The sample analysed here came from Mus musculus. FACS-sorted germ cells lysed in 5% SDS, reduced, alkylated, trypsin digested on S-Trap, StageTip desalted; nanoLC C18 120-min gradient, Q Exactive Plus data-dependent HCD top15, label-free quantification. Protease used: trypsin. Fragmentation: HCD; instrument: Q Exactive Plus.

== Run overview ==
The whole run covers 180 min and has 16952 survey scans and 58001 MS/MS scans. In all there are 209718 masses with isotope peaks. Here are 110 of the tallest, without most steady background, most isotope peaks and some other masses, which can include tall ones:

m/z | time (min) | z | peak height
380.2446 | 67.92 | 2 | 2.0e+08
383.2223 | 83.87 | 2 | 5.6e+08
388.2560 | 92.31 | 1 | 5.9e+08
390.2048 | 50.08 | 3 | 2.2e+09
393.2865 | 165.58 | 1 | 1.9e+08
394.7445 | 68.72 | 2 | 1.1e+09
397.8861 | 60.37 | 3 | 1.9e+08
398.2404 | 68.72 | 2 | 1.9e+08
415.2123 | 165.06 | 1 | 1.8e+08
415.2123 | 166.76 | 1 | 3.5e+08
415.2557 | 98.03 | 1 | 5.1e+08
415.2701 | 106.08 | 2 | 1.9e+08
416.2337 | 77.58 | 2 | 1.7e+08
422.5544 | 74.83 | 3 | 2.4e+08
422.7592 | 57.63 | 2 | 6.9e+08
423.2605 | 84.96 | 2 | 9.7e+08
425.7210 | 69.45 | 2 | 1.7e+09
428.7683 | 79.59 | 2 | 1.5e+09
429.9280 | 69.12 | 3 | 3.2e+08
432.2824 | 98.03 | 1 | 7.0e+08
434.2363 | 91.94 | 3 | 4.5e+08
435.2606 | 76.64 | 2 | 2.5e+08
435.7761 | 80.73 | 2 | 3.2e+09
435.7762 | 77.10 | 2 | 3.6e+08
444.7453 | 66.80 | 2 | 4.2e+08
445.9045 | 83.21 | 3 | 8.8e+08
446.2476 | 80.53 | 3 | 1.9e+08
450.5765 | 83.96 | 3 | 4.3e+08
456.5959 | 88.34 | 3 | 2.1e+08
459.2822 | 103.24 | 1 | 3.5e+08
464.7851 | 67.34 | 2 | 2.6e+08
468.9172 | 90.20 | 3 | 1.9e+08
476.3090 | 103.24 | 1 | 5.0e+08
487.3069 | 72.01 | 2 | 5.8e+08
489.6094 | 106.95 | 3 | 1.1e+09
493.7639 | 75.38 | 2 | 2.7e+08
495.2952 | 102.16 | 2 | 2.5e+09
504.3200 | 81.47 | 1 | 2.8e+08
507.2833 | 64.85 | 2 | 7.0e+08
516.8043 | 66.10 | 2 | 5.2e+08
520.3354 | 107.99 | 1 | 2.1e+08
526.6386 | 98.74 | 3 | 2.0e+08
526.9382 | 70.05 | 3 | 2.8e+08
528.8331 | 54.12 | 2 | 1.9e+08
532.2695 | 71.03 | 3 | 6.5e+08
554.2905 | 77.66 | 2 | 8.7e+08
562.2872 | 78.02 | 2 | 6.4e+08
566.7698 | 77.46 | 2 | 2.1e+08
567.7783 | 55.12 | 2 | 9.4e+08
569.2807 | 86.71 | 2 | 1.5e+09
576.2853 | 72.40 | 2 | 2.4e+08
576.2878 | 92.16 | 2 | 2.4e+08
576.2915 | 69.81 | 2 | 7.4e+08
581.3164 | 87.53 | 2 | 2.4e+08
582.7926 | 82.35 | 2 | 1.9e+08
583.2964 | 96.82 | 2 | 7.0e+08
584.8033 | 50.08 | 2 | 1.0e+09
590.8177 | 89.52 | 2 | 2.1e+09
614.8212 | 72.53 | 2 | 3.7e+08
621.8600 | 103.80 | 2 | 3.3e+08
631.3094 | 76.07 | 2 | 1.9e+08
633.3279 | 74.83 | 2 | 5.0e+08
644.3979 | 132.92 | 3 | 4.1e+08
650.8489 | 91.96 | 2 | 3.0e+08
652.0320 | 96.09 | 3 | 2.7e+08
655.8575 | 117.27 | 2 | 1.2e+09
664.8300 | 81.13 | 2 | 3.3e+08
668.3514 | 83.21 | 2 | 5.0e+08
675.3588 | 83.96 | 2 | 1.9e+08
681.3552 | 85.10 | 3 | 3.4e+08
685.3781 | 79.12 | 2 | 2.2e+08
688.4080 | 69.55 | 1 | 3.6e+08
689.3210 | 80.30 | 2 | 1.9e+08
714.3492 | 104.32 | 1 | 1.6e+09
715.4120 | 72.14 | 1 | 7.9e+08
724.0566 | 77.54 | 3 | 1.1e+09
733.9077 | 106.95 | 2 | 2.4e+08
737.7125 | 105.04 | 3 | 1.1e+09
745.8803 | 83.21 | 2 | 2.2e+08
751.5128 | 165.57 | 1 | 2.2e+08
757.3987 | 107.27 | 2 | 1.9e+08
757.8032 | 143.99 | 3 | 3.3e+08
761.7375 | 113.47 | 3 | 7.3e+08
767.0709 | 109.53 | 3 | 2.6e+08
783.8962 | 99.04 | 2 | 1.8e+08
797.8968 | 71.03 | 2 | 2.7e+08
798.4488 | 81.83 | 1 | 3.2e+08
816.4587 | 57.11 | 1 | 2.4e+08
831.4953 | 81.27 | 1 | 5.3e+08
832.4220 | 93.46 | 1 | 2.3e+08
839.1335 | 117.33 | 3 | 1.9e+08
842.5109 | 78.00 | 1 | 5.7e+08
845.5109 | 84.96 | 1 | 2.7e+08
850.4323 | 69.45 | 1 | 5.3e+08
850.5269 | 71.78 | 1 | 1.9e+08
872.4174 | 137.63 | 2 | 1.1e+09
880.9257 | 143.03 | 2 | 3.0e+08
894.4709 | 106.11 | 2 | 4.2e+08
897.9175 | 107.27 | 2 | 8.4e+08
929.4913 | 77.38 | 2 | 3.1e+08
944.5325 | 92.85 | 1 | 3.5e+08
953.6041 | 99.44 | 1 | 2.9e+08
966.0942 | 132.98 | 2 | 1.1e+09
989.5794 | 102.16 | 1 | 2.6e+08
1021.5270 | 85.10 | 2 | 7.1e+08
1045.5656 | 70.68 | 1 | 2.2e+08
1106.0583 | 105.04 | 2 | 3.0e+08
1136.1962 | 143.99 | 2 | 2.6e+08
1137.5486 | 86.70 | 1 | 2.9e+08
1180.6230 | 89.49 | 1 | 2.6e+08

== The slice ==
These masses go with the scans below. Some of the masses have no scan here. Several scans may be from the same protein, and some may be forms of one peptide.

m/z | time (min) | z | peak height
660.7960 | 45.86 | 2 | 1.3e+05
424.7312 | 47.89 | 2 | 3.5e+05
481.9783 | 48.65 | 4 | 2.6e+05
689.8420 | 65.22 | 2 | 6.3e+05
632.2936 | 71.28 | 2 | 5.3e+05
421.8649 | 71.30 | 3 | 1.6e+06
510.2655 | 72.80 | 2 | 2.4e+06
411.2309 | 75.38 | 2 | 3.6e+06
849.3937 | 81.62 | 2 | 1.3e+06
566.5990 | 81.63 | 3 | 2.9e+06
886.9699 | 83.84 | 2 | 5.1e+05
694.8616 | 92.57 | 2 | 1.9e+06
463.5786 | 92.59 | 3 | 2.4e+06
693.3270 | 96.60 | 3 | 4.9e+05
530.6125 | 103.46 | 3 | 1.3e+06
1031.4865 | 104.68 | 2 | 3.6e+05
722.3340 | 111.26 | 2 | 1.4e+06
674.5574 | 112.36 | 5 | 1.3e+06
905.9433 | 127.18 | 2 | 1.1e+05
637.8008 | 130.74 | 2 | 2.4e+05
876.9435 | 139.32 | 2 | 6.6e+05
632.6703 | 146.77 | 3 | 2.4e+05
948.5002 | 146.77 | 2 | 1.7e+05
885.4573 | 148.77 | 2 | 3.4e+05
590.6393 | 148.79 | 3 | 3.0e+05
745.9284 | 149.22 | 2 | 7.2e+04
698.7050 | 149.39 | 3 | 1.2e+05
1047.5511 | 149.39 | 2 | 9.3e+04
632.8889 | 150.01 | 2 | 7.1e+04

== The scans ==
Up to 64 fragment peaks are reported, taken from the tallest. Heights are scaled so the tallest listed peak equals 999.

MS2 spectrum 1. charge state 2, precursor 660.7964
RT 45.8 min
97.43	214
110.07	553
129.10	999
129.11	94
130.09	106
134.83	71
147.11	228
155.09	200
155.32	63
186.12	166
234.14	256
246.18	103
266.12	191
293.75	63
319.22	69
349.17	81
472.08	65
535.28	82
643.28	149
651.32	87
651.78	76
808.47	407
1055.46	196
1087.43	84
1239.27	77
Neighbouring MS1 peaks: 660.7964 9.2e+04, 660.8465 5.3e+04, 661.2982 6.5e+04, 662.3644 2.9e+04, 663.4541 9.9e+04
Fragment ions:
| m/z | ion |
|---|---|
| 147.11 | y(1)+ |
| 234.14 | y(2)+ |
| 349.17 | y(3)+ |
| 1055.46 | y(9)+ |
| 266.12 | b(2)+ |
| 129.10 | y(1)-H2O+ |
| 130.09 | y(1)-NH3+ |
| 651.78 | precursor-H2O++ |
| 110.07 | Imm-H |
Peptide call: HQNVSYQDDSK [0.90]
Protein: L-aminoadipate-semialdehyde dehydrogenase-phosphopantetheinyl transferase (Aasdhppt, Q9CQF6)

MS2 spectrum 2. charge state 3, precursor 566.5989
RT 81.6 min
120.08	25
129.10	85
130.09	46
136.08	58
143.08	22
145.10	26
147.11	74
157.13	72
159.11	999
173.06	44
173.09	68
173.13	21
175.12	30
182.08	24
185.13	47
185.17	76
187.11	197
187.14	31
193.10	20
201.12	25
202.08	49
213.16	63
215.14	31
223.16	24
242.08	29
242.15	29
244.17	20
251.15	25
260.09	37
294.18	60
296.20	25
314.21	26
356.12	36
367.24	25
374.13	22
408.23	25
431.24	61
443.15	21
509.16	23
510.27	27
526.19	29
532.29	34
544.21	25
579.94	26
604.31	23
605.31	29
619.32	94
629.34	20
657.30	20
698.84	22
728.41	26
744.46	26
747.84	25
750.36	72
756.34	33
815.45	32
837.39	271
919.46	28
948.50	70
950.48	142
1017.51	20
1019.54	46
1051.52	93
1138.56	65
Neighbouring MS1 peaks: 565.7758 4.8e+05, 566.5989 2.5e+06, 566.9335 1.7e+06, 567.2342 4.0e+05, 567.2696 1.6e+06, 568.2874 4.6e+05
Fragment ions:
| m/z | ion |
|---|---|
| 147.11 | y(1)+ |
| 294.18 | y(2)+ |
| 431.24 | y(3)+ |
| 532.29 | y(4)+ |
| 619.32 | y(5)+ |
| 750.36 | y(6)+ |
| 837.39 | y(7)+ |
| 950.48 | y(8)+ |
| 1051.52 | y(9)+ |
| 1138.56 | y(10)+ |
| 698.84 | y(13)++ |
| 756.34 | y(14)++ |
| 187.11 | b(2)+ |
| 129.10 | y(1)-H2O+ |
| 130.09 | y(1)-NH3+ |
| 747.84 | y(14)-NH3++ |
| 159.11 | a(2)+ |
| 173.06 | internal DG |
| 173.13 | internal LS-CO |
| 187.14 | internal TL-CO |
| 201.12 | internal LS |
| 202.08 | internal SN |
| 215.14 | internal TL |
| 242.08 | internal DGS-H2O |
| 260.09 | internal DGS |
| 374.13 | internal DGSN |
| 120.08 | Imm-F |
Peptide call: SVDGSNSTLSMSTHFK [0.99]
Protein: Serine/threonine-protein kinase ATR (Atr, Q9JKK8)

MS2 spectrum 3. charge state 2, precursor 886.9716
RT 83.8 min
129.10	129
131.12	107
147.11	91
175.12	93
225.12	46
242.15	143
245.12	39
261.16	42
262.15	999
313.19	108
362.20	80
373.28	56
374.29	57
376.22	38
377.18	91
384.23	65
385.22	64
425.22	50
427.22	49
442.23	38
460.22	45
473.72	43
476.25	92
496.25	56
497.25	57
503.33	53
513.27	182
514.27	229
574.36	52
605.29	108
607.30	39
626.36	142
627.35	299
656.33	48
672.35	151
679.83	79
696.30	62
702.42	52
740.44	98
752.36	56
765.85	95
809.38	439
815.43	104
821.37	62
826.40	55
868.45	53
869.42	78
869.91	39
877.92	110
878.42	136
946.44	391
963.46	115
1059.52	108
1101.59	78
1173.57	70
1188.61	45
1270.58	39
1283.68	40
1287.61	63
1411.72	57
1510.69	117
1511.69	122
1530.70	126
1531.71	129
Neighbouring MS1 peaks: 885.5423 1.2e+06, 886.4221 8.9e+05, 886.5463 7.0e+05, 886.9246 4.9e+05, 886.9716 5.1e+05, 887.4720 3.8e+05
Fragment ions:
| m/z | ion |
|---|---|
| 147.11 | y(1)+ |
| 261.16 | y(2)+ |
| 362.20 | y(3)+ |
| 1101.59 | y(10)+ |
| 672.35 | b(5)+ |
| 868.45 | b(7)+ |
| 1283.68 | b(11)+ |
| 1411.72 | b(12)+ |
| 129.10 | y(1)-H2O+ |
Peptide call: RWETVPVSQSLQTNK [0.90]
Protein: Vacuolar protein-sorting-associated protein 36 (Vps36, Q91XD6)

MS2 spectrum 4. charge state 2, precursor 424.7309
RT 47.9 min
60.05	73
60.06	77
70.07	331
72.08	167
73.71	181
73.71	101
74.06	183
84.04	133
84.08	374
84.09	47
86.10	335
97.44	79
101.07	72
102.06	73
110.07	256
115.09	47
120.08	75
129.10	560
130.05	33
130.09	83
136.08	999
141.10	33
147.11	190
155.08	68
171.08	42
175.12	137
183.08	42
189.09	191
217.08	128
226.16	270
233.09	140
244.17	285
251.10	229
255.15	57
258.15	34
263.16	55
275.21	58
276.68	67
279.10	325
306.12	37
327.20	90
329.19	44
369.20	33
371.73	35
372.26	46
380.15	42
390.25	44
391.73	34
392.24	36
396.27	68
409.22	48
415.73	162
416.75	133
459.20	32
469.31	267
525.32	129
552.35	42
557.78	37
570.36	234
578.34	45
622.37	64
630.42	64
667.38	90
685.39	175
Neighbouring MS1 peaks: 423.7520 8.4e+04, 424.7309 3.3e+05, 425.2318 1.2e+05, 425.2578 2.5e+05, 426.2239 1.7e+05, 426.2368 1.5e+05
Fragment ions:
| m/z | ion |
|---|---|
| 147.11 | y(1)+ |
| 244.17 | y(2)+ |
| 372.26 | y(3)+ |
| 469.31 | y(4)+ |
| 570.36 | y(5)+ |
| 685.39 | y(6)+ |
| 279.10 | b(2)+ |
| 380.15 | b(3)+ |
| 129.10 | y(1)-H2O+ |
| 130.09 | y(1)-NH3+ |
| 226.16 | y(2)-H2O+ |
| 552.35 | y(5)-H2O+ |
| 276.68 | y(5)-H2O++ |
| 667.38 | y(6)-H2O+ |
| 251.10 | a(2)+ |
| 415.73 | precursor-H2O++ |
| 189.09 | internal DT-CO |
| 217.08 | internal DT |
| 327.20 | internal TPK |
| 70.07 | Imm-P |
| 74.06 | Imm-T |
| 84.08 | Imm-K-NH3 |
| 136.08 | Imm-Y |
Peptide call: YDTPKPK [0.99]
Protein: Translocon-associated protein subunit beta (Ssr2, Q9CPW5)

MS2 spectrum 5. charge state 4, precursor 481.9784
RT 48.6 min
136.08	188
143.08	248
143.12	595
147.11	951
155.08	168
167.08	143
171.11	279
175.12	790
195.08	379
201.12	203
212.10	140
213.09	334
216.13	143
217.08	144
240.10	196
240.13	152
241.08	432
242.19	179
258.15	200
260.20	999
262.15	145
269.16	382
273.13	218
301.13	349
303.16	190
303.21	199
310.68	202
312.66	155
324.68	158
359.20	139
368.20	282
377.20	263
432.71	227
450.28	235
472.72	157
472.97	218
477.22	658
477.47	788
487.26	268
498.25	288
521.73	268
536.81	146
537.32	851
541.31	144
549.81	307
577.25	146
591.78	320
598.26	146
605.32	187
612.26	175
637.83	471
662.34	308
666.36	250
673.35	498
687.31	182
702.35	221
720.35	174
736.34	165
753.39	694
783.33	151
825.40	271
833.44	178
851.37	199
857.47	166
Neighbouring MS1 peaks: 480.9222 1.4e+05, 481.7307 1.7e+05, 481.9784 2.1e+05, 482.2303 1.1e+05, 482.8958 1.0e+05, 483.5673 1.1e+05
Fragment ions:
| m/z | ion |
|---|---|
| 175.12 | y(1)+ |
| 303.21 | y(2)+ |
| 450.28 | y(3)+ |
| 537.32 | y(4)+ |
| 269.16 | y(4)++ |
| 666.36 | y(5)+ |
| 753.39 | y(6)+ |
| 377.20 | y(6)++ |
| 498.25 | y(9)++ |
| 324.68 | y(5)-H2O++ |
| 432.71 | y(7)-NH3++ |
| 240.10 | b(2)-H2O+ |
| 241.08 | b(2)-NH3+ |
| 783.33 | b(6)-NH3+ |
| 577.25 | b(10)-H2O++ |
| 477.22 | precursor-H2O++++ |
| 477.47 | precursor-H2O++++ isotope |
Peptide call: QEEERQEGGQSESFKR via the M+1 peak [0.90]
Protein: Probable ATP-dependent RNA helicase DDX46 (Ddx46, Q569Z5)

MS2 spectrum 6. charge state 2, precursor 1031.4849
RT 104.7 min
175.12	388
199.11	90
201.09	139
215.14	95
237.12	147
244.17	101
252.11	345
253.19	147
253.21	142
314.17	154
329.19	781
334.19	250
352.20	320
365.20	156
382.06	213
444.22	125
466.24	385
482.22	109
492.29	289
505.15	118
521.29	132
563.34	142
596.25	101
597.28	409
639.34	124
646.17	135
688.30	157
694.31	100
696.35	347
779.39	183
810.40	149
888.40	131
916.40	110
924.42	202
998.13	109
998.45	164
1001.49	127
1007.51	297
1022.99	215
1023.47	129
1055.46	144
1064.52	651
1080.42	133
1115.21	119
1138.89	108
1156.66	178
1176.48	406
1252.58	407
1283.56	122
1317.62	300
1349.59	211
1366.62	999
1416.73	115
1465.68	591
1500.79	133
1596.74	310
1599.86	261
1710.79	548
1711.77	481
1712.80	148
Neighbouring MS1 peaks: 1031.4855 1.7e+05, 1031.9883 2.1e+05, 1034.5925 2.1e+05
Fragment ions:
| m/z | ion |
|---|---|
| 175.12 | y(1)+ |
| 492.29 | y(4)+ |
| 1007.51 | y(9)+ |
| 1064.52 | y(10)+ |
| 1252.58 | y(12)+ |
| 1366.62 | y(13)+ |
| 1465.68 | y(14)+ |
| 1596.74 | y(15)+ |
| 1710.79 | y(16)+ |
| 924.42 | y(17)++ |
| 215.14 | b(2)+ |
| 352.20 | b(3)+ |
| 466.24 | b(4)+ |
| 597.28 | b(5)+ |
| 696.35 | b(6)+ |
| 810.40 | b(7)+ |
| 998.45 | b(9)+ |
| 1283.56 | b(12)+ |
| 1349.59 | y(13)-NH3+ |
| 334.19 | b(3)-H2O+ |
| 252.11 | internal HN |
| 482.22 | internal HNMV |
Peptide call: LTHNMVNGMGPMGTEGLFR [0.90]
Protein: Serine/threonine-protein kinase ATR (Atr, Q9JKK8)

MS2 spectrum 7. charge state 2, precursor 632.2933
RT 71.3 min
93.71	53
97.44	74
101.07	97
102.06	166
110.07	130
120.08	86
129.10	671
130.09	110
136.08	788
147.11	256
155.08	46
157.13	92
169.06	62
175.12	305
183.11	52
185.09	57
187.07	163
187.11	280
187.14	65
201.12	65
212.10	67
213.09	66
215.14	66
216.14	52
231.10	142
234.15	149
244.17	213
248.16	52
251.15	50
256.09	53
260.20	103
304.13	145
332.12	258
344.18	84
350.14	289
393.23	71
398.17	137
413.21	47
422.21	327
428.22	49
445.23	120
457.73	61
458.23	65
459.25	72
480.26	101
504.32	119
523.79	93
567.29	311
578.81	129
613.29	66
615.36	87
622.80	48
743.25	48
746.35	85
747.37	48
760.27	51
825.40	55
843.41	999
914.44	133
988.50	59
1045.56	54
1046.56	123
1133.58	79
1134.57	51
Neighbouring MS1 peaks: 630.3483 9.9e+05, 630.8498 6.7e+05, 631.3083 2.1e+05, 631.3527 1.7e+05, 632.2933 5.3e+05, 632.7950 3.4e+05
Fragment ions:
| m/z | ion |
|---|---|
| 175.12 | y(1)+ |
| 459.25 | y(3)+ |
| 843.41 | y(7)+ |
| 422.21 | y(7)++ |
| 457.73 | y(8)++ |
| 187.07 | b(2)+ |
| 350.14 | b(3)+ |
| 825.40 | y(7)-H2O+ |
| 413.21 | y(7)-H2O++ |
| 169.06 | b(2)-H2O+ |
| 332.12 | b(3)-H2O+ |
| 102.06 | a(1)+ |
| 155.08 | internal PG |
| 213.09 | internal TE-H2O |
| 231.10 | internal TE |
| 110.07 | Imm-H |
| 120.08 | Imm-F |
| 136.08 | Imm-Y |
| 458.23 | y(8)++ isotope |
Peptide call: EGYAPGTEFHR [0.99]
Protein: Caspase-2 (Casp2, P29594)

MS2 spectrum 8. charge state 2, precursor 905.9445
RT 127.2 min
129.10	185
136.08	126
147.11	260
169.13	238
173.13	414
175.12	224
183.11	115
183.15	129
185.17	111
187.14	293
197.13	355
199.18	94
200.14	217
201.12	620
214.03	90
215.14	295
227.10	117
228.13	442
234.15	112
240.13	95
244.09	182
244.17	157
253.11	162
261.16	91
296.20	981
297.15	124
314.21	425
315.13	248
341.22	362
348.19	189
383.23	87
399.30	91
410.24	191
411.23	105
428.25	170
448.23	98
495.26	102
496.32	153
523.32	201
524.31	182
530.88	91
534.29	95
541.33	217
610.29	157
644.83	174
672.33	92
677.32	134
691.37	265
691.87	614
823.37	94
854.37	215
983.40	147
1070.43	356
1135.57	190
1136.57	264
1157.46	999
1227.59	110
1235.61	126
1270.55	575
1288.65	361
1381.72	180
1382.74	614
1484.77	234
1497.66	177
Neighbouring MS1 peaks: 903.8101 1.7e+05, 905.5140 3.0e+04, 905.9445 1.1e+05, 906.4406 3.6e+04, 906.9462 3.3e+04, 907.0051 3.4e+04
Fragment ions:
| m/z | ion |
|---|---|
| 147.11 | y(1)+ |
| 234.15 | y(2)+ |
| 348.19 | y(3)+ |
| 495.26 | y(4)+ |
| 610.29 | y(5)+ |
| 854.37 | y(7)+ |
| 983.40 | y(8)+ |
| 1070.43 | y(9)+ |
| 1157.46 | y(10)+ |
| 1270.55 | y(11)+ |
| 1497.66 | y(13)+ |
| 201.12 | b(2)+ |
| 314.21 | b(3)+ |
| 428.25 | b(4)+ |
| 541.33 | b(5)+ |
| 129.10 | y(1)-H2O+ |
| 183.11 | b(2)-H2O+ |
| 296.20 | b(3)-H2O+ |
| 410.24 | b(4)-H2O+ |
| 411.23 | b(4)-NH3+ |
| 523.32 | b(5)-H2O+ |
| 524.31 | b(5)-NH3+ |
| 173.13 | a(2)+ |
| 200.14 | internal LN-CO |
| 228.13 | internal LN |
| 341.22 | internal LLN |
Peptide call: SLLNLLSSEEDDFNSK [0.99]
Protein: Fanconi anemia group I protein homolog (Fanci, Q8K368)

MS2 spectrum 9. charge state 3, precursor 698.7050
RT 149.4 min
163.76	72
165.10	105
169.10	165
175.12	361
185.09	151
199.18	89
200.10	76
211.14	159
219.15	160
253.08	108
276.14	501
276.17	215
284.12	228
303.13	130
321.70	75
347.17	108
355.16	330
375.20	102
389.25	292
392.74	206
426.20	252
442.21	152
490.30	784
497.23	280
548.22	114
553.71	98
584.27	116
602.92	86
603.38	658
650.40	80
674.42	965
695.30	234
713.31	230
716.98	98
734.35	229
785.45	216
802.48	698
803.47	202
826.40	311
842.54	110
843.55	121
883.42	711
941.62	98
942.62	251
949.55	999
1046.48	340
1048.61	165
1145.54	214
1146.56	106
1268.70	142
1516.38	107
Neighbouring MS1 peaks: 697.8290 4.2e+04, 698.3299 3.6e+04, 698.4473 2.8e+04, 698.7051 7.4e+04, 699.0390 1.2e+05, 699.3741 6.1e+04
Fragment ions:
| m/z | ion |
|---|---|
| 175.12 | y(1)+ |
| 276.17 | y(2)+ |
| 389.25 | y(3)+ |
| 490.30 | y(4)+ |
| 603.38 | y(5)+ |
| 674.42 | y(6)+ |
| 802.48 | y(7)+ |
| 949.55 | y(8)+ |
| 1048.61 | y(9)+ |
| 1268.70 | y(11)+ |
| 284.12 | b(3)+ |
| 355.16 | b(4)+ |
| 426.20 | b(5)+ |
| 497.23 | b(6)+ |
| 584.27 | b(7)+ |
| 713.31 | b(8)+ |
| 826.40 | b(9)+ |
| 883.42 | b(10)+ |
| 1046.48 | b(11)+ |
| 1145.54 | b(12)+ |
| 785.45 | y(7)-NH3+ |
| 392.74 | y(7)-H2O++ |
| 695.30 | b(8)-H2O+ |
| 185.09 | a(2)+ |
| 169.10 | internal PA |
| 200.10 | internal QA |
| 276.14 | internal FQ |
| 347.17 | internal FQA |
| 375.20 | internal VFQ |
Peptide call: DPAAAASELGYVFQAITLTR [0.98]
Protein: Uroporphyrinogen decarboxylase (Urod, P70697)

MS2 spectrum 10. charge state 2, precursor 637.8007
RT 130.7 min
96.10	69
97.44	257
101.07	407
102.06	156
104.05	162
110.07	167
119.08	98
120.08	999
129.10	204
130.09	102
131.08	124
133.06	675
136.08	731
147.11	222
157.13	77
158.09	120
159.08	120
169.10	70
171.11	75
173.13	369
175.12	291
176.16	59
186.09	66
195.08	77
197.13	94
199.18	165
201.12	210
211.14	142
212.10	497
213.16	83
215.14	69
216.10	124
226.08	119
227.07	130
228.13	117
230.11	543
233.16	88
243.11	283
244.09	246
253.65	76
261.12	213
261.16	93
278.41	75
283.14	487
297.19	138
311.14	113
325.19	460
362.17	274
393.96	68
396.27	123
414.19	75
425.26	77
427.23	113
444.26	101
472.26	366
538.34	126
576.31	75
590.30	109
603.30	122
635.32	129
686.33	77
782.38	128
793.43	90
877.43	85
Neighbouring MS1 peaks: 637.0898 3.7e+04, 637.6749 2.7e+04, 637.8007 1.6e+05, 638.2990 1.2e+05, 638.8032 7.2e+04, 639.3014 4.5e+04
Fragment ions:
| m/z | ion |
|---|---|
| 133.06 | y(1)+ |
| 261.12 | y(2)+ |
| 362.17 | y(3)+ |
| 311.14 | b(2)+ |
| 635.32 | b(5)+ |
| 782.38 | b(6)+ |
| 243.11 | y(2)-H2O+ |
| 244.09 | y(2)-NH3+ |
| 283.14 | a(2)+ |
| 325.19 | internal PNL |
| 472.26 | internal PNLF |
| 603.30 | internal PNLFM |
| 101.07 | Imm-Q |
| 104.05 | Imm-M |
| 120.08 | Imm-F |
| 136.08 | Imm-Y |
Peptide call: FYPNLFMTQN [0.99]
Protein: Vacuolar protein-sorting-associated protein 36 (Vps36, Q91XD6)

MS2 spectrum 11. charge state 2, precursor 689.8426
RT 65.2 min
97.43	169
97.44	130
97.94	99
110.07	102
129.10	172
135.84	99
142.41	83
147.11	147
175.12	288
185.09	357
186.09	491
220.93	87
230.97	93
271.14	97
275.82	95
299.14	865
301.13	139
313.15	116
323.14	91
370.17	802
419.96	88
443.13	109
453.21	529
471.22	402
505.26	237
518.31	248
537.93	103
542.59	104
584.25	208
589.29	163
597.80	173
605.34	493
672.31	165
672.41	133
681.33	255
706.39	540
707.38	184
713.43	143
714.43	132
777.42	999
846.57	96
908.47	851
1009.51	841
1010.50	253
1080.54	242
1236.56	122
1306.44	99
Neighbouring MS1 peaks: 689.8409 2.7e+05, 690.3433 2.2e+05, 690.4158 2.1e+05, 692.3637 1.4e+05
Fragment ions:
| m/z | ion |
|---|---|
| 147.11 | y(1)+ |
| 518.31 | y(5)+ |
| 605.34 | y(6)+ |
| 706.39 | y(7)+ |
| 777.42 | y(8)+ |
| 908.47 | y(9)+ |
| 1009.51 | y(10)+ |
| 505.26 | y(10)++ |
| 1080.54 | y(11)+ |
| 597.80 | y(12)++ |
| 185.09 | b(2)+ |
| 299.14 | b(3)+ |
| 370.17 | b(4)+ |
| 471.22 | b(5)+ |
| 129.10 | y(1)-H2O+ |
| 589.29 | y(12)-NH3++ |
| 453.21 | b(5)-H2O+ |
| 584.25 | b(6)-H2O+ |
| 271.14 | a(3)+ |
| 681.33 | precursor-NH3++ |
| 186.09 | internal AN |
Peptide call: (+42.01)-AANATMATSGSARK [0.99]
Protein: Eukaryotic initiation factor 4A-III (Eif4a3, Q91VC3)

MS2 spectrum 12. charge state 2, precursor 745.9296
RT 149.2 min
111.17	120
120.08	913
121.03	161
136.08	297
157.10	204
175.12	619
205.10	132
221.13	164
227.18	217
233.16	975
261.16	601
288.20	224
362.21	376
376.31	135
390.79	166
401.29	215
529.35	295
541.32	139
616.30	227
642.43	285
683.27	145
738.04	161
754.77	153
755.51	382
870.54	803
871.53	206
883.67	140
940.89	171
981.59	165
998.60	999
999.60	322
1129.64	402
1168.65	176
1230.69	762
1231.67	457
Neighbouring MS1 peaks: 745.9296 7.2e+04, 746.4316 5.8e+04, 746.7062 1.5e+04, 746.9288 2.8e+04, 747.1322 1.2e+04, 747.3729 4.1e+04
Fragment ions:
| m/z | ion |
|---|---|
| 175.12 | y(1)+ |
| 288.20 | y(2)+ |
| 401.29 | y(3)+ |
| 529.35 | y(4)+ |
| 642.43 | y(5)+ |
| 755.51 | y(6)+ |
| 870.54 | y(7)+ |
| 998.60 | y(8)+ |
| 1129.64 | y(9)+ |
| 1230.69 | y(10)+ |
| 261.16 | b(2)+ |
| 362.21 | b(3)+ |
| 981.59 | y(8)-NH3+ |
| 233.16 | a(2)+ |
| 227.18 | internal LL |
| 120.08 | Imm-F |
Peptide call: IFTMQDLLQLIR [0.99]
Protein: Centriole and centriolar satellite protein OFD1 (Ofd1, Q80Z25)

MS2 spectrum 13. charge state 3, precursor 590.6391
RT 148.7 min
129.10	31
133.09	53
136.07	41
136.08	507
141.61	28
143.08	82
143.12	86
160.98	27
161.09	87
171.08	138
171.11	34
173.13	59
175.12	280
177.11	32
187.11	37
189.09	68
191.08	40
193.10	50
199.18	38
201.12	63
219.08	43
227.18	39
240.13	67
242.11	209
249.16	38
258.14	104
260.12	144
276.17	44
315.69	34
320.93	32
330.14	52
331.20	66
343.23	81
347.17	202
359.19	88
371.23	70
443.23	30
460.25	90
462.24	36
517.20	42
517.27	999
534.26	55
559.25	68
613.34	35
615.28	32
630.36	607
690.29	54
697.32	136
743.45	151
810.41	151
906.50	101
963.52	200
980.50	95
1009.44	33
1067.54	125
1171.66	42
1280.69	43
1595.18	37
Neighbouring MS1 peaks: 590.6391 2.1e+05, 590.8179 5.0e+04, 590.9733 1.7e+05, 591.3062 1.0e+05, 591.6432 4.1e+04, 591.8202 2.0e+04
Fragment ions:
| m/z | ion |
|---|---|
| 175.12 | y(1)+ |
| 347.17 | y(3)+ |
| 460.25 | y(4)+ |
| 517.27 | y(5)+ |
| 630.36 | y(6)+ |
| 315.69 | y(6)++ |
| 743.45 | y(7)+ |
| 906.50 | y(8)+ |
| 963.52 | y(9)+ |
| 1280.69 | y(12)+ |
| 189.09 | b(2)+ |
| 260.12 | b(3)+ |
| 359.19 | b(4)+ |
| 330.14 | y(3)-NH3+ |
| 443.23 | y(4)-NH3+ |
| 613.34 | y(6)-NH3+ |
| 171.08 | b(2)-H2O+ |
| 242.11 | b(3)-H2O+ |
| 559.25 | b(6)-H2O+ |
| 690.29 | b(7)-H2O+ |
| 1009.44 | b(10)-H2O+ |
| 161.09 | a(2)+ |
| 331.20 | a(4)+ |
| 143.12 | internal AV-CO |
| 171.11 | internal AV |
| 191.08 | internal MS-CO |
| 199.18 | internal IL-CO |
| 219.08 | internal MS |
| 227.18 | internal IL |
| 136.08 | Imm-Y |
Peptide call: STAVMSMVGYILGLGDR [0.90]; alternatively STAVMSMVGYIIGLGDR [0.10]
Protein: Serine/threonine-protein kinase ATR (Atr, Q9JKK8) (or a close relative)
Looks chimeric with: ISGLIYEETR/2 at m/z 590.82, with b(2)+ 201.12, b(3)+ 258.14, y(2)+ 276.17, b(4)+ 371.23, y(4)+ 534.26, y(5)+ 697.32, y(9)+ 1067.54

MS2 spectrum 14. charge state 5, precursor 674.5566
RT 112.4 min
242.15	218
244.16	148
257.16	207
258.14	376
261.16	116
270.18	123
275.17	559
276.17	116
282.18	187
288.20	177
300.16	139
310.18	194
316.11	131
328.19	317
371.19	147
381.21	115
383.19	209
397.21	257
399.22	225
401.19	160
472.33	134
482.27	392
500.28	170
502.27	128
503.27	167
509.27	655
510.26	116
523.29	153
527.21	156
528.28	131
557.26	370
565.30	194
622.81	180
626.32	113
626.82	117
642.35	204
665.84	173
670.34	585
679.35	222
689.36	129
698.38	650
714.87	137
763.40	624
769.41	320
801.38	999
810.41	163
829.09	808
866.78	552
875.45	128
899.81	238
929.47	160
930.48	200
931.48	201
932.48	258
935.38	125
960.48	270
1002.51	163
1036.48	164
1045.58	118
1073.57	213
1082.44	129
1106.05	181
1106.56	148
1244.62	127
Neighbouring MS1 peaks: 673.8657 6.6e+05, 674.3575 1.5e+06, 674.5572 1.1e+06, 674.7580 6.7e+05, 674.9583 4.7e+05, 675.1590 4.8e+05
Fragment ions: none made
Peptide call: no peptide assigned

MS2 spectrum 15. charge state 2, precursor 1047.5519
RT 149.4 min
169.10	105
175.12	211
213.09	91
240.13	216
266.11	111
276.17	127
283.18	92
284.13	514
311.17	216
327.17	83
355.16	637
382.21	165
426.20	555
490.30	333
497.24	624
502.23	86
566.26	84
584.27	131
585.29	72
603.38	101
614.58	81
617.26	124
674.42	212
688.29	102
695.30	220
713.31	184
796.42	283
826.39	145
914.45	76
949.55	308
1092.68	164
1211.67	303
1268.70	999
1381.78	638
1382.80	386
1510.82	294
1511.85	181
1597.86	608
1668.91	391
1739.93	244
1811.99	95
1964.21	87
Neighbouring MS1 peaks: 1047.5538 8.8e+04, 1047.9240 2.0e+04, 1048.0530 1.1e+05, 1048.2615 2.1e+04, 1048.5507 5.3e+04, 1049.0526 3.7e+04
Same neutral mass as scan 9, at another charge and at about the same time. Shared peaks include that scan's b(9)+, y(1)+, y(2)+, y(4)+, y(5)+, y(6)+, y(8)+ and y(11)+.
Fragment ions:
| m/z | ion |
|---|---|
| 175.12 | y(1)+ |
| 276.17 | y(2)+ |
| 490.30 | y(4)+ |
| 603.38 | y(5)+ |
| 674.42 | y(6)+ |
| 949.55 | y(8)+ |
| 1211.67 | y(10)+ |
| 1268.70 | y(11)+ |
| 1381.78 | y(12)+ |
| 1510.82 | y(13)+ |
| 1597.86 | y(14)+ |
| 1668.91 | y(15)+ |
| 1739.93 | y(16)+ |
| 213.09 | b(2)+ |
| 284.13 | b(3)+ |
| 355.16 | b(4)+ |
| 426.20 | b(5)+ |
| 497.24 | b(6)+ |
| 584.27 | b(7)+ |
| 713.31 | b(8)+ |
| 826.39 | b(9)+ |
| 266.11 | b(3)-H2O+ |
| 566.26 | b(7)-H2O+ |
| 695.30 | b(8)-H2O+ |
| 327.17 | a(4)+ |
| 169.10 | internal PA |
| 240.13 | internal PAA |
| 311.17 | internal PAAA |
| 382.21 | internal PAAAA |
Peptide call: DPAAAASELGYVFQAITLTR [0.99]
Protein: Uroporphyrinogen decarboxylase (Urod, P70697)

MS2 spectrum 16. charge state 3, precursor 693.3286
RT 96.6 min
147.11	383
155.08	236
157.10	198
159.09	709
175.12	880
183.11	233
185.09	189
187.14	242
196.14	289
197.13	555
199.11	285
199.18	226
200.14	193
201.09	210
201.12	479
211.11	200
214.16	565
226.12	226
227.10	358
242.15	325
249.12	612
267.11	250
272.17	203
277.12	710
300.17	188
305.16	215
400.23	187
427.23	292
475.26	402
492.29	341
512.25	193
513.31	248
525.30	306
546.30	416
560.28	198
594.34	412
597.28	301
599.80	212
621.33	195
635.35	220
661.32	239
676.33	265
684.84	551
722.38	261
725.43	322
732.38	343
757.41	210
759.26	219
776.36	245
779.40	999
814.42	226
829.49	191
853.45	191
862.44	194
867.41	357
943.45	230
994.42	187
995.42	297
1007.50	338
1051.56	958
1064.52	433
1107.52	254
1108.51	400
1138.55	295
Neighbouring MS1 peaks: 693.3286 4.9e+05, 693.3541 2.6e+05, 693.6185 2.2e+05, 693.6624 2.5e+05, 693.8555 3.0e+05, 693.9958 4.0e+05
Relative to scan 6, the neutral mass is about 16.01 Da heavier. The peaks in common include scan 6's b(5)+, y(1)+, y(4)+, y(9)+ and y(10)+.
Fragment ions:
| m/z | ion |
|---|---|
| 175.12 | y(1)+ |
| 492.29 | y(4)+ |
| 621.33 | y(5)+ |
| 722.38 | y(6)+ |
| 779.40 | y(7)+ |
| 1007.50 | y(9)+ |
| 1064.52 | y(10)+ |
| 597.28 | b(5)+ |
| 867.41 | b(8)+ |
| 305.16 | y(2)-NH3+ |
| 475.26 | y(4)-NH3+ |
| 197.13 | b(2)-H2O+ |
| 187.14 | a(2)+ |
Peptide call: LTHNMVNGM(+15.99)GPMGTEGLFR [0.95]
Protein: Serine/threonine-protein kinase ATR (Atr, Q9JKK8)

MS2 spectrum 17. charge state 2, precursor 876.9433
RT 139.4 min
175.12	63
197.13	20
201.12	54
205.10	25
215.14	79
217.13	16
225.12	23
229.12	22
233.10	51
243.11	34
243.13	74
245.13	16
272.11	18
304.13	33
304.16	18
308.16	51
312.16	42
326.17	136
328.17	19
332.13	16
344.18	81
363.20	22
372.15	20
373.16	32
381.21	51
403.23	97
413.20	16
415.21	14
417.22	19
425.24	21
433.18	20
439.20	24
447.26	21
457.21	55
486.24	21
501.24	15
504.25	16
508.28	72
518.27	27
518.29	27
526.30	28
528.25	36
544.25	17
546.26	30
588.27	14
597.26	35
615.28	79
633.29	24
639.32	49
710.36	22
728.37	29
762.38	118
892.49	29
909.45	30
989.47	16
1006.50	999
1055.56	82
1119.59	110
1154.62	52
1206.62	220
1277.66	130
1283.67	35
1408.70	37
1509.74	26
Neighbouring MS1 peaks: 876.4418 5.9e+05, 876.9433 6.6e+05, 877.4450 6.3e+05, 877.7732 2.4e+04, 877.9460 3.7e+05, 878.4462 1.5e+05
Fragment ions: none made
Peptide call: none found

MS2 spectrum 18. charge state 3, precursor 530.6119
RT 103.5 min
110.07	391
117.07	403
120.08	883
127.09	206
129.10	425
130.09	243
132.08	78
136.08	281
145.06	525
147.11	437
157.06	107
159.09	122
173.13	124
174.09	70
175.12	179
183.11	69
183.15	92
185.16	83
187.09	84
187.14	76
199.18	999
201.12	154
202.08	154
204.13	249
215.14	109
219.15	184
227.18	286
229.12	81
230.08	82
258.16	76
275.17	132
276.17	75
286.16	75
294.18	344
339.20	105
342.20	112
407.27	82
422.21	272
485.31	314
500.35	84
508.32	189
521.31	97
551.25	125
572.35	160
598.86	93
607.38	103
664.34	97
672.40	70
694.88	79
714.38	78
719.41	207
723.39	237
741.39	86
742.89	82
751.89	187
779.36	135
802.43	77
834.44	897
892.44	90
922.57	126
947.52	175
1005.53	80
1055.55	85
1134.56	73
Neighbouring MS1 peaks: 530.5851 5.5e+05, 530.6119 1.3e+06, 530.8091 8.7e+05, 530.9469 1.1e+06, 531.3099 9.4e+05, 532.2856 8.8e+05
Fragment ions:
| m/z | ion |
|---|---|
| 147.11 | y(1)+ |
| 294.18 | y(2)+ |
| 407.27 | y(3)+ |
| 204.13 | y(3)++ |
| 508.32 | y(4)+ |
| 607.38 | y(5)+ |
| 922.57 | y(8)+ |
| 694.88 | y(12)++ |
| 723.39 | y(13)++ |
| 751.89 | y(14)++ |
| 145.06 | b(2)+ |
| 202.08 | b(3)+ |
| 129.10 | y(1)-H2O+ |
| 130.09 | y(1)-NH3+ |
| 276.17 | y(2)-H2O+ |
| 521.31 | y(9)-H2O++ |
| 714.38 | y(13)-H2O++ |
| 742.89 | y(14)-H2O++ |
| 117.07 | a(2)+ |
| 174.09 | a(3)+ |
| 230.08 | internal GGD |
| 110.07 | Imm-H |
| 120.08 | Imm-F |
Peptide call: SGGDVDHTTLVTLFK [0.99]
Protein: Caspase-2 (Casp2, P29594)
Looks chimeric with: NSDMHLLDLESMGK/3 at m/z 530.59, with y(4)+ 422.21, y(5)+ 551.25, y(6)+ 664.34, y(7)+ 779.36, y(8)+ 892.44, y(9)+ 1005.53

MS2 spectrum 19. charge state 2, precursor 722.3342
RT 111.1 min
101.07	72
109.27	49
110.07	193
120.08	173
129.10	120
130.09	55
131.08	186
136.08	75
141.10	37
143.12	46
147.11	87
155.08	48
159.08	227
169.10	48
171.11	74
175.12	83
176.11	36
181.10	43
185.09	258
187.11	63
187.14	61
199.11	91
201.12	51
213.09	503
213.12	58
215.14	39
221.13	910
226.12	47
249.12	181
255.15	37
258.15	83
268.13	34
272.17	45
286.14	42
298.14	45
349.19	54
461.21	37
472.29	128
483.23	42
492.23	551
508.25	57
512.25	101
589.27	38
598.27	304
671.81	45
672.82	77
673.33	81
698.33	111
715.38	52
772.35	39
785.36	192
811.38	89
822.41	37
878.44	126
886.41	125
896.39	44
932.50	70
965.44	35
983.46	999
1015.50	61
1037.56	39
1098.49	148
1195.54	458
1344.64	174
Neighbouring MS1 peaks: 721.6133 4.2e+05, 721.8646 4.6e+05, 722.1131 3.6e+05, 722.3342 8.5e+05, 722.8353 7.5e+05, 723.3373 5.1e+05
Fragment ions:
| m/z | ion |
|---|---|
| 175.12 | y(1)+ |
| 349.19 | y(3)+ |
| 512.25 | y(4)+ |
| 698.33 | y(5)+ |
| 785.36 | y(6)+ |
| 886.41 | y(7)+ |
| 983.46 | y(8)+ |
| 492.23 | y(8)++ |
| 1098.49 | y(9)+ |
| 1195.54 | y(10)+ |
| 598.27 | y(10)++ |
| 671.81 | y(11)++ |
| 249.12 | b(2)+ |
| 461.21 | b(4)+ |
| 483.23 | y(8)-H2O++ |
| 589.27 | y(10)-H2O++ |
| 221.13 | a(2)+ |
| 171.11 | internal PT-CO |
| 181.10 | internal PT-H2O |
| 185.09 | internal PD-CO |
| 199.11 | internal PT |
| 213.09 | internal PD |
| 268.13 | internal PTS-H2O |
| 286.14 | internal PTS |
| 120.08 | Imm-F |
| 136.08 | Imm-Y |
Peptide call: TFPDPTSWYSSR [0.99]
Protein: Serine/threonine-protein kinase ATR (Atr, Q9JKK8)

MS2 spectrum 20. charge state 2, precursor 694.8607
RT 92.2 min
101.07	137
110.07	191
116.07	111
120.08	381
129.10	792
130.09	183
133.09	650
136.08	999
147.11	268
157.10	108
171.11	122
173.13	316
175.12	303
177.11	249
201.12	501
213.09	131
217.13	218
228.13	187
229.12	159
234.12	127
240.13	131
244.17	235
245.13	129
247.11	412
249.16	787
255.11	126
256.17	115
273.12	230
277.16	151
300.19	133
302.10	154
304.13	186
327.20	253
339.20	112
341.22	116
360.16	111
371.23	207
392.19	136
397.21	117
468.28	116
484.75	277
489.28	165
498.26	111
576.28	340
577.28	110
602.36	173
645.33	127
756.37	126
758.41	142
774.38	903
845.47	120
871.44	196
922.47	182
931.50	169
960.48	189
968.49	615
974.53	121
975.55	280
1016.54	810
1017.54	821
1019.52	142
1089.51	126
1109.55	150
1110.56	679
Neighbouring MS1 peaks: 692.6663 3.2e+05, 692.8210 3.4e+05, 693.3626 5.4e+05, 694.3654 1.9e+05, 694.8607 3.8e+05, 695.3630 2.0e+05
Fragment ions:
| m/z | ion |
|---|---|
| 147.11 | y(1)+ |
| 392.19 | y(3)+ |
| 576.28 | y(5)+ |
| 774.38 | y(7)+ |
| 960.48 | y(9)+ |
| 1089.51 | y(10)+ |
| 201.12 | b(2)+ |
| 300.19 | b(3)+ |
| 129.10 | y(1)-H2O+ |
| 130.09 | y(1)-NH3+ |
| 756.37 | y(7)-H2O+ |
| 498.26 | b(5)-H2O+ |
| 1110.56 | b(11)-H2O+ |
| 173.13 | a(2)+ |
Peptide call: SLVESVPTPSMNK [0.99]
Protein: Inorganic pyrophosphatase 2, mitochondrial (Ppa2, Q91VM9)

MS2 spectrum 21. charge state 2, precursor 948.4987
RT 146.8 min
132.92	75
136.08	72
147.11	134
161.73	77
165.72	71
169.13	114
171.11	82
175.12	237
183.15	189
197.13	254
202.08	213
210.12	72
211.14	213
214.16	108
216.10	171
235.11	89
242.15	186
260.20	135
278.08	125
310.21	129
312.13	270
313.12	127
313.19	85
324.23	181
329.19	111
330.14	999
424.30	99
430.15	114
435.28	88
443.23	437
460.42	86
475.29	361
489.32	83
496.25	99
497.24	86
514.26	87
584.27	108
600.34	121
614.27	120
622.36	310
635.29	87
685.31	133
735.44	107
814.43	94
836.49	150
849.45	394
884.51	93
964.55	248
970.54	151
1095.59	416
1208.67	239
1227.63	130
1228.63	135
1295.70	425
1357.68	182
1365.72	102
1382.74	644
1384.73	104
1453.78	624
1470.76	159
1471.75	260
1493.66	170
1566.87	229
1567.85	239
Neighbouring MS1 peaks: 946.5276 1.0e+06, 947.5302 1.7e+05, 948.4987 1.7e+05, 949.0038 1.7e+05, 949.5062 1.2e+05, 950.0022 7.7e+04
Fragment ions:
| m/z | ion |
|---|---|
| 147.11 | y(1)+ |
| 260.20 | y(2)+ |
| 475.29 | y(4)+ |
| 622.36 | y(5)+ |
| 735.44 | y(6)+ |
| 836.49 | y(7)+ |
| 964.55 | y(8)+ |
| 1095.59 | y(9)+ |
| 1208.67 | y(10)+ |
| 1295.70 | y(11)+ |
| 1382.74 | y(12)+ |
| 1453.78 | y(13)+ |
| 1566.87 | y(14)+ |
| 202.08 | b(2)+ |
| 330.14 | b(3)+ |
| 443.23 | b(4)+ |
| 514.26 | b(5)+ |
| 1365.72 | y(12)-NH3+ |
| 312.13 | b(3)-H2O+ |
| 313.12 | b(3)-NH3+ |
| 496.25 | b(5)-H2O+ |
| 497.24 | b(5)-NH3+ |
| 584.27 | b(6)-NH3+ |
| 214.16 | internal QL-CO |
| 216.10 | internal SQ |
| 235.11 | internal FS |
| 242.15 | internal QL |
| 313.19 | internal QLA |
| 329.19 | internal SQL |
Peptide call: NSQLASSIMQTLFSQLK [0.99]
Protein: Fanconi anemia group I protein homolog (Fanci, Q8K368)

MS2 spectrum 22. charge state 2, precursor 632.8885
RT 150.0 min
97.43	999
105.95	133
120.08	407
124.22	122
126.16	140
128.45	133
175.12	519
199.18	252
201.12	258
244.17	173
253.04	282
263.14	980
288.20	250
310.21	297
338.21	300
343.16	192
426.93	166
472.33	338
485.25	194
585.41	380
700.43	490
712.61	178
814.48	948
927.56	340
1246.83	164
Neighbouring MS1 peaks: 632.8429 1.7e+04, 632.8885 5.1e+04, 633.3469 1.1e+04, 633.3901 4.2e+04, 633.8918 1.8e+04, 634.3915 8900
Fragment ions:
| m/z | ion |
|---|---|
| 175.12 | y(1)+ |
| 288.20 | y(2)+ |
| 472.33 | y(4)+ |
| 585.41 | y(5)+ |
| 700.43 | y(6)+ |
| 814.48 | y(7)+ |
| 927.56 | y(8)+ |
| 338.21 | b(3)+ |
| 310.21 | a(3)+ |
| 343.16 | internal LND |
Peptide call: (-17.03)-QLLLNDIALLR [0.99]
Protein: Centriole and centriolar satellite protein OFD1 (Ofd1, Q80Z25)

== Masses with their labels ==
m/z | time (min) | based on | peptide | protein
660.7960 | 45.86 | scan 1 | HQNVSYQDDSK | Aasdhppt
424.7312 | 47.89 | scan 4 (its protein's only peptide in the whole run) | YDTPKPK | Ssr2 (rests on one peptide)
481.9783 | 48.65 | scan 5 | QEEERQEGGQSESFKR via the M+1 peak | Ddx46
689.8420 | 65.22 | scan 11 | (+42.01)-AANATMATSGSARK | Eif4a3
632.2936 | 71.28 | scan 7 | EGYAPGTEFHR | Casp2
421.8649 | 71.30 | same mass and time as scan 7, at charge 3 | EGYAPGTEFHR | Casp2
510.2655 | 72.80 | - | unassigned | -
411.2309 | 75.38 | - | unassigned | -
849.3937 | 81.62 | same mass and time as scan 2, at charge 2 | SVDGSNSTLSMSTHFK | Atr
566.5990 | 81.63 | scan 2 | SVDGSNSTLSMSTHFK | Atr
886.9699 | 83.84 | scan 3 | RWETVPVSQSLQTNK | Vps36
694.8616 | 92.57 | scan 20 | SLVESVPTPSMNK | Ppa2
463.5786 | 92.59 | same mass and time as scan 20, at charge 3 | SLVESVPTPSMNK | Ppa2
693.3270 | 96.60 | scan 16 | LTHNMVNGM(+15.99)GPMGTEGLFR | Atr
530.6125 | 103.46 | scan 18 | SGGDVDHTTLVTLFK | Casp2
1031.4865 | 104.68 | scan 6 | LTHNMVNGMGPMGTEGLFR | Atr
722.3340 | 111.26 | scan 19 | TFPDPTSWYSSR | Atr
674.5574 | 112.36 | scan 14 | unassigned | -
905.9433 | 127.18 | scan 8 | SLLNLLSSEEDDFNSK | Fanci
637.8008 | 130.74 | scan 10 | FYPNLFMTQN | Vps36
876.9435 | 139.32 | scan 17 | unassigned | -
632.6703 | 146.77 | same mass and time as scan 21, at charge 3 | NSQLASSIMQTLFSQLK | Fanci
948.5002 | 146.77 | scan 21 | NSQLASSIMQTLFSQLK | Fanci
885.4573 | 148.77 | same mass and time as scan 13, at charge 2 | STAVMSMVGYILGLGDR | Atr (or a close relative)
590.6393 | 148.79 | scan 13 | STAVMSMVGYILGLGDR | Atr (or a close relative)
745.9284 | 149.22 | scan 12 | IFTMQDLLQLIR | Ofd1
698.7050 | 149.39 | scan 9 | DPAAAASELGYVFQAITLTR | Urod
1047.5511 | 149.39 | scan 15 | DPAAAASELGYVFQAITLTR | Urod
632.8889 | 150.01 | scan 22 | (-17.03)-QLLLNDIALLR | Ofd1

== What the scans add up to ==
- Scans 2, 6, 13, 16 and 19: 4 peptides of Serine/threonine-protein kinase ATR (Atr, Q9JKK8). These scans cover residues 2223-2238, 2434-2445, 2451-2467 and 2506-2524 of its 2635 residues. 1 of the peptides could also come from a close relative.
- Scans 3 and 10: 2 peptides of Vacuolar protein-sorting-associated protein 36 (Vps36, Q91XD6). These scans cover residues 130-144 and 377-386 of its 386 residues.
- Scans 7 and 18: 2 peptides of Caspase-2 (Casp2, P29594). These scans cover residues 220-234 and 418-428 of its 452 residues.
- Scans 8 and 21: 2 peptides of Fanconi anemia group I protein homolog (Fanci, Q8K368). These scans cover residues 615-631 and 961-976 of its 1330 residues.
- Scans 12 and 22: 2 peptides of Centriole and centriolar satellite protein OFD1 (Ofd1, Q80Z25). These scans cover residues 104-115 and 287-297 of its 1017 residues.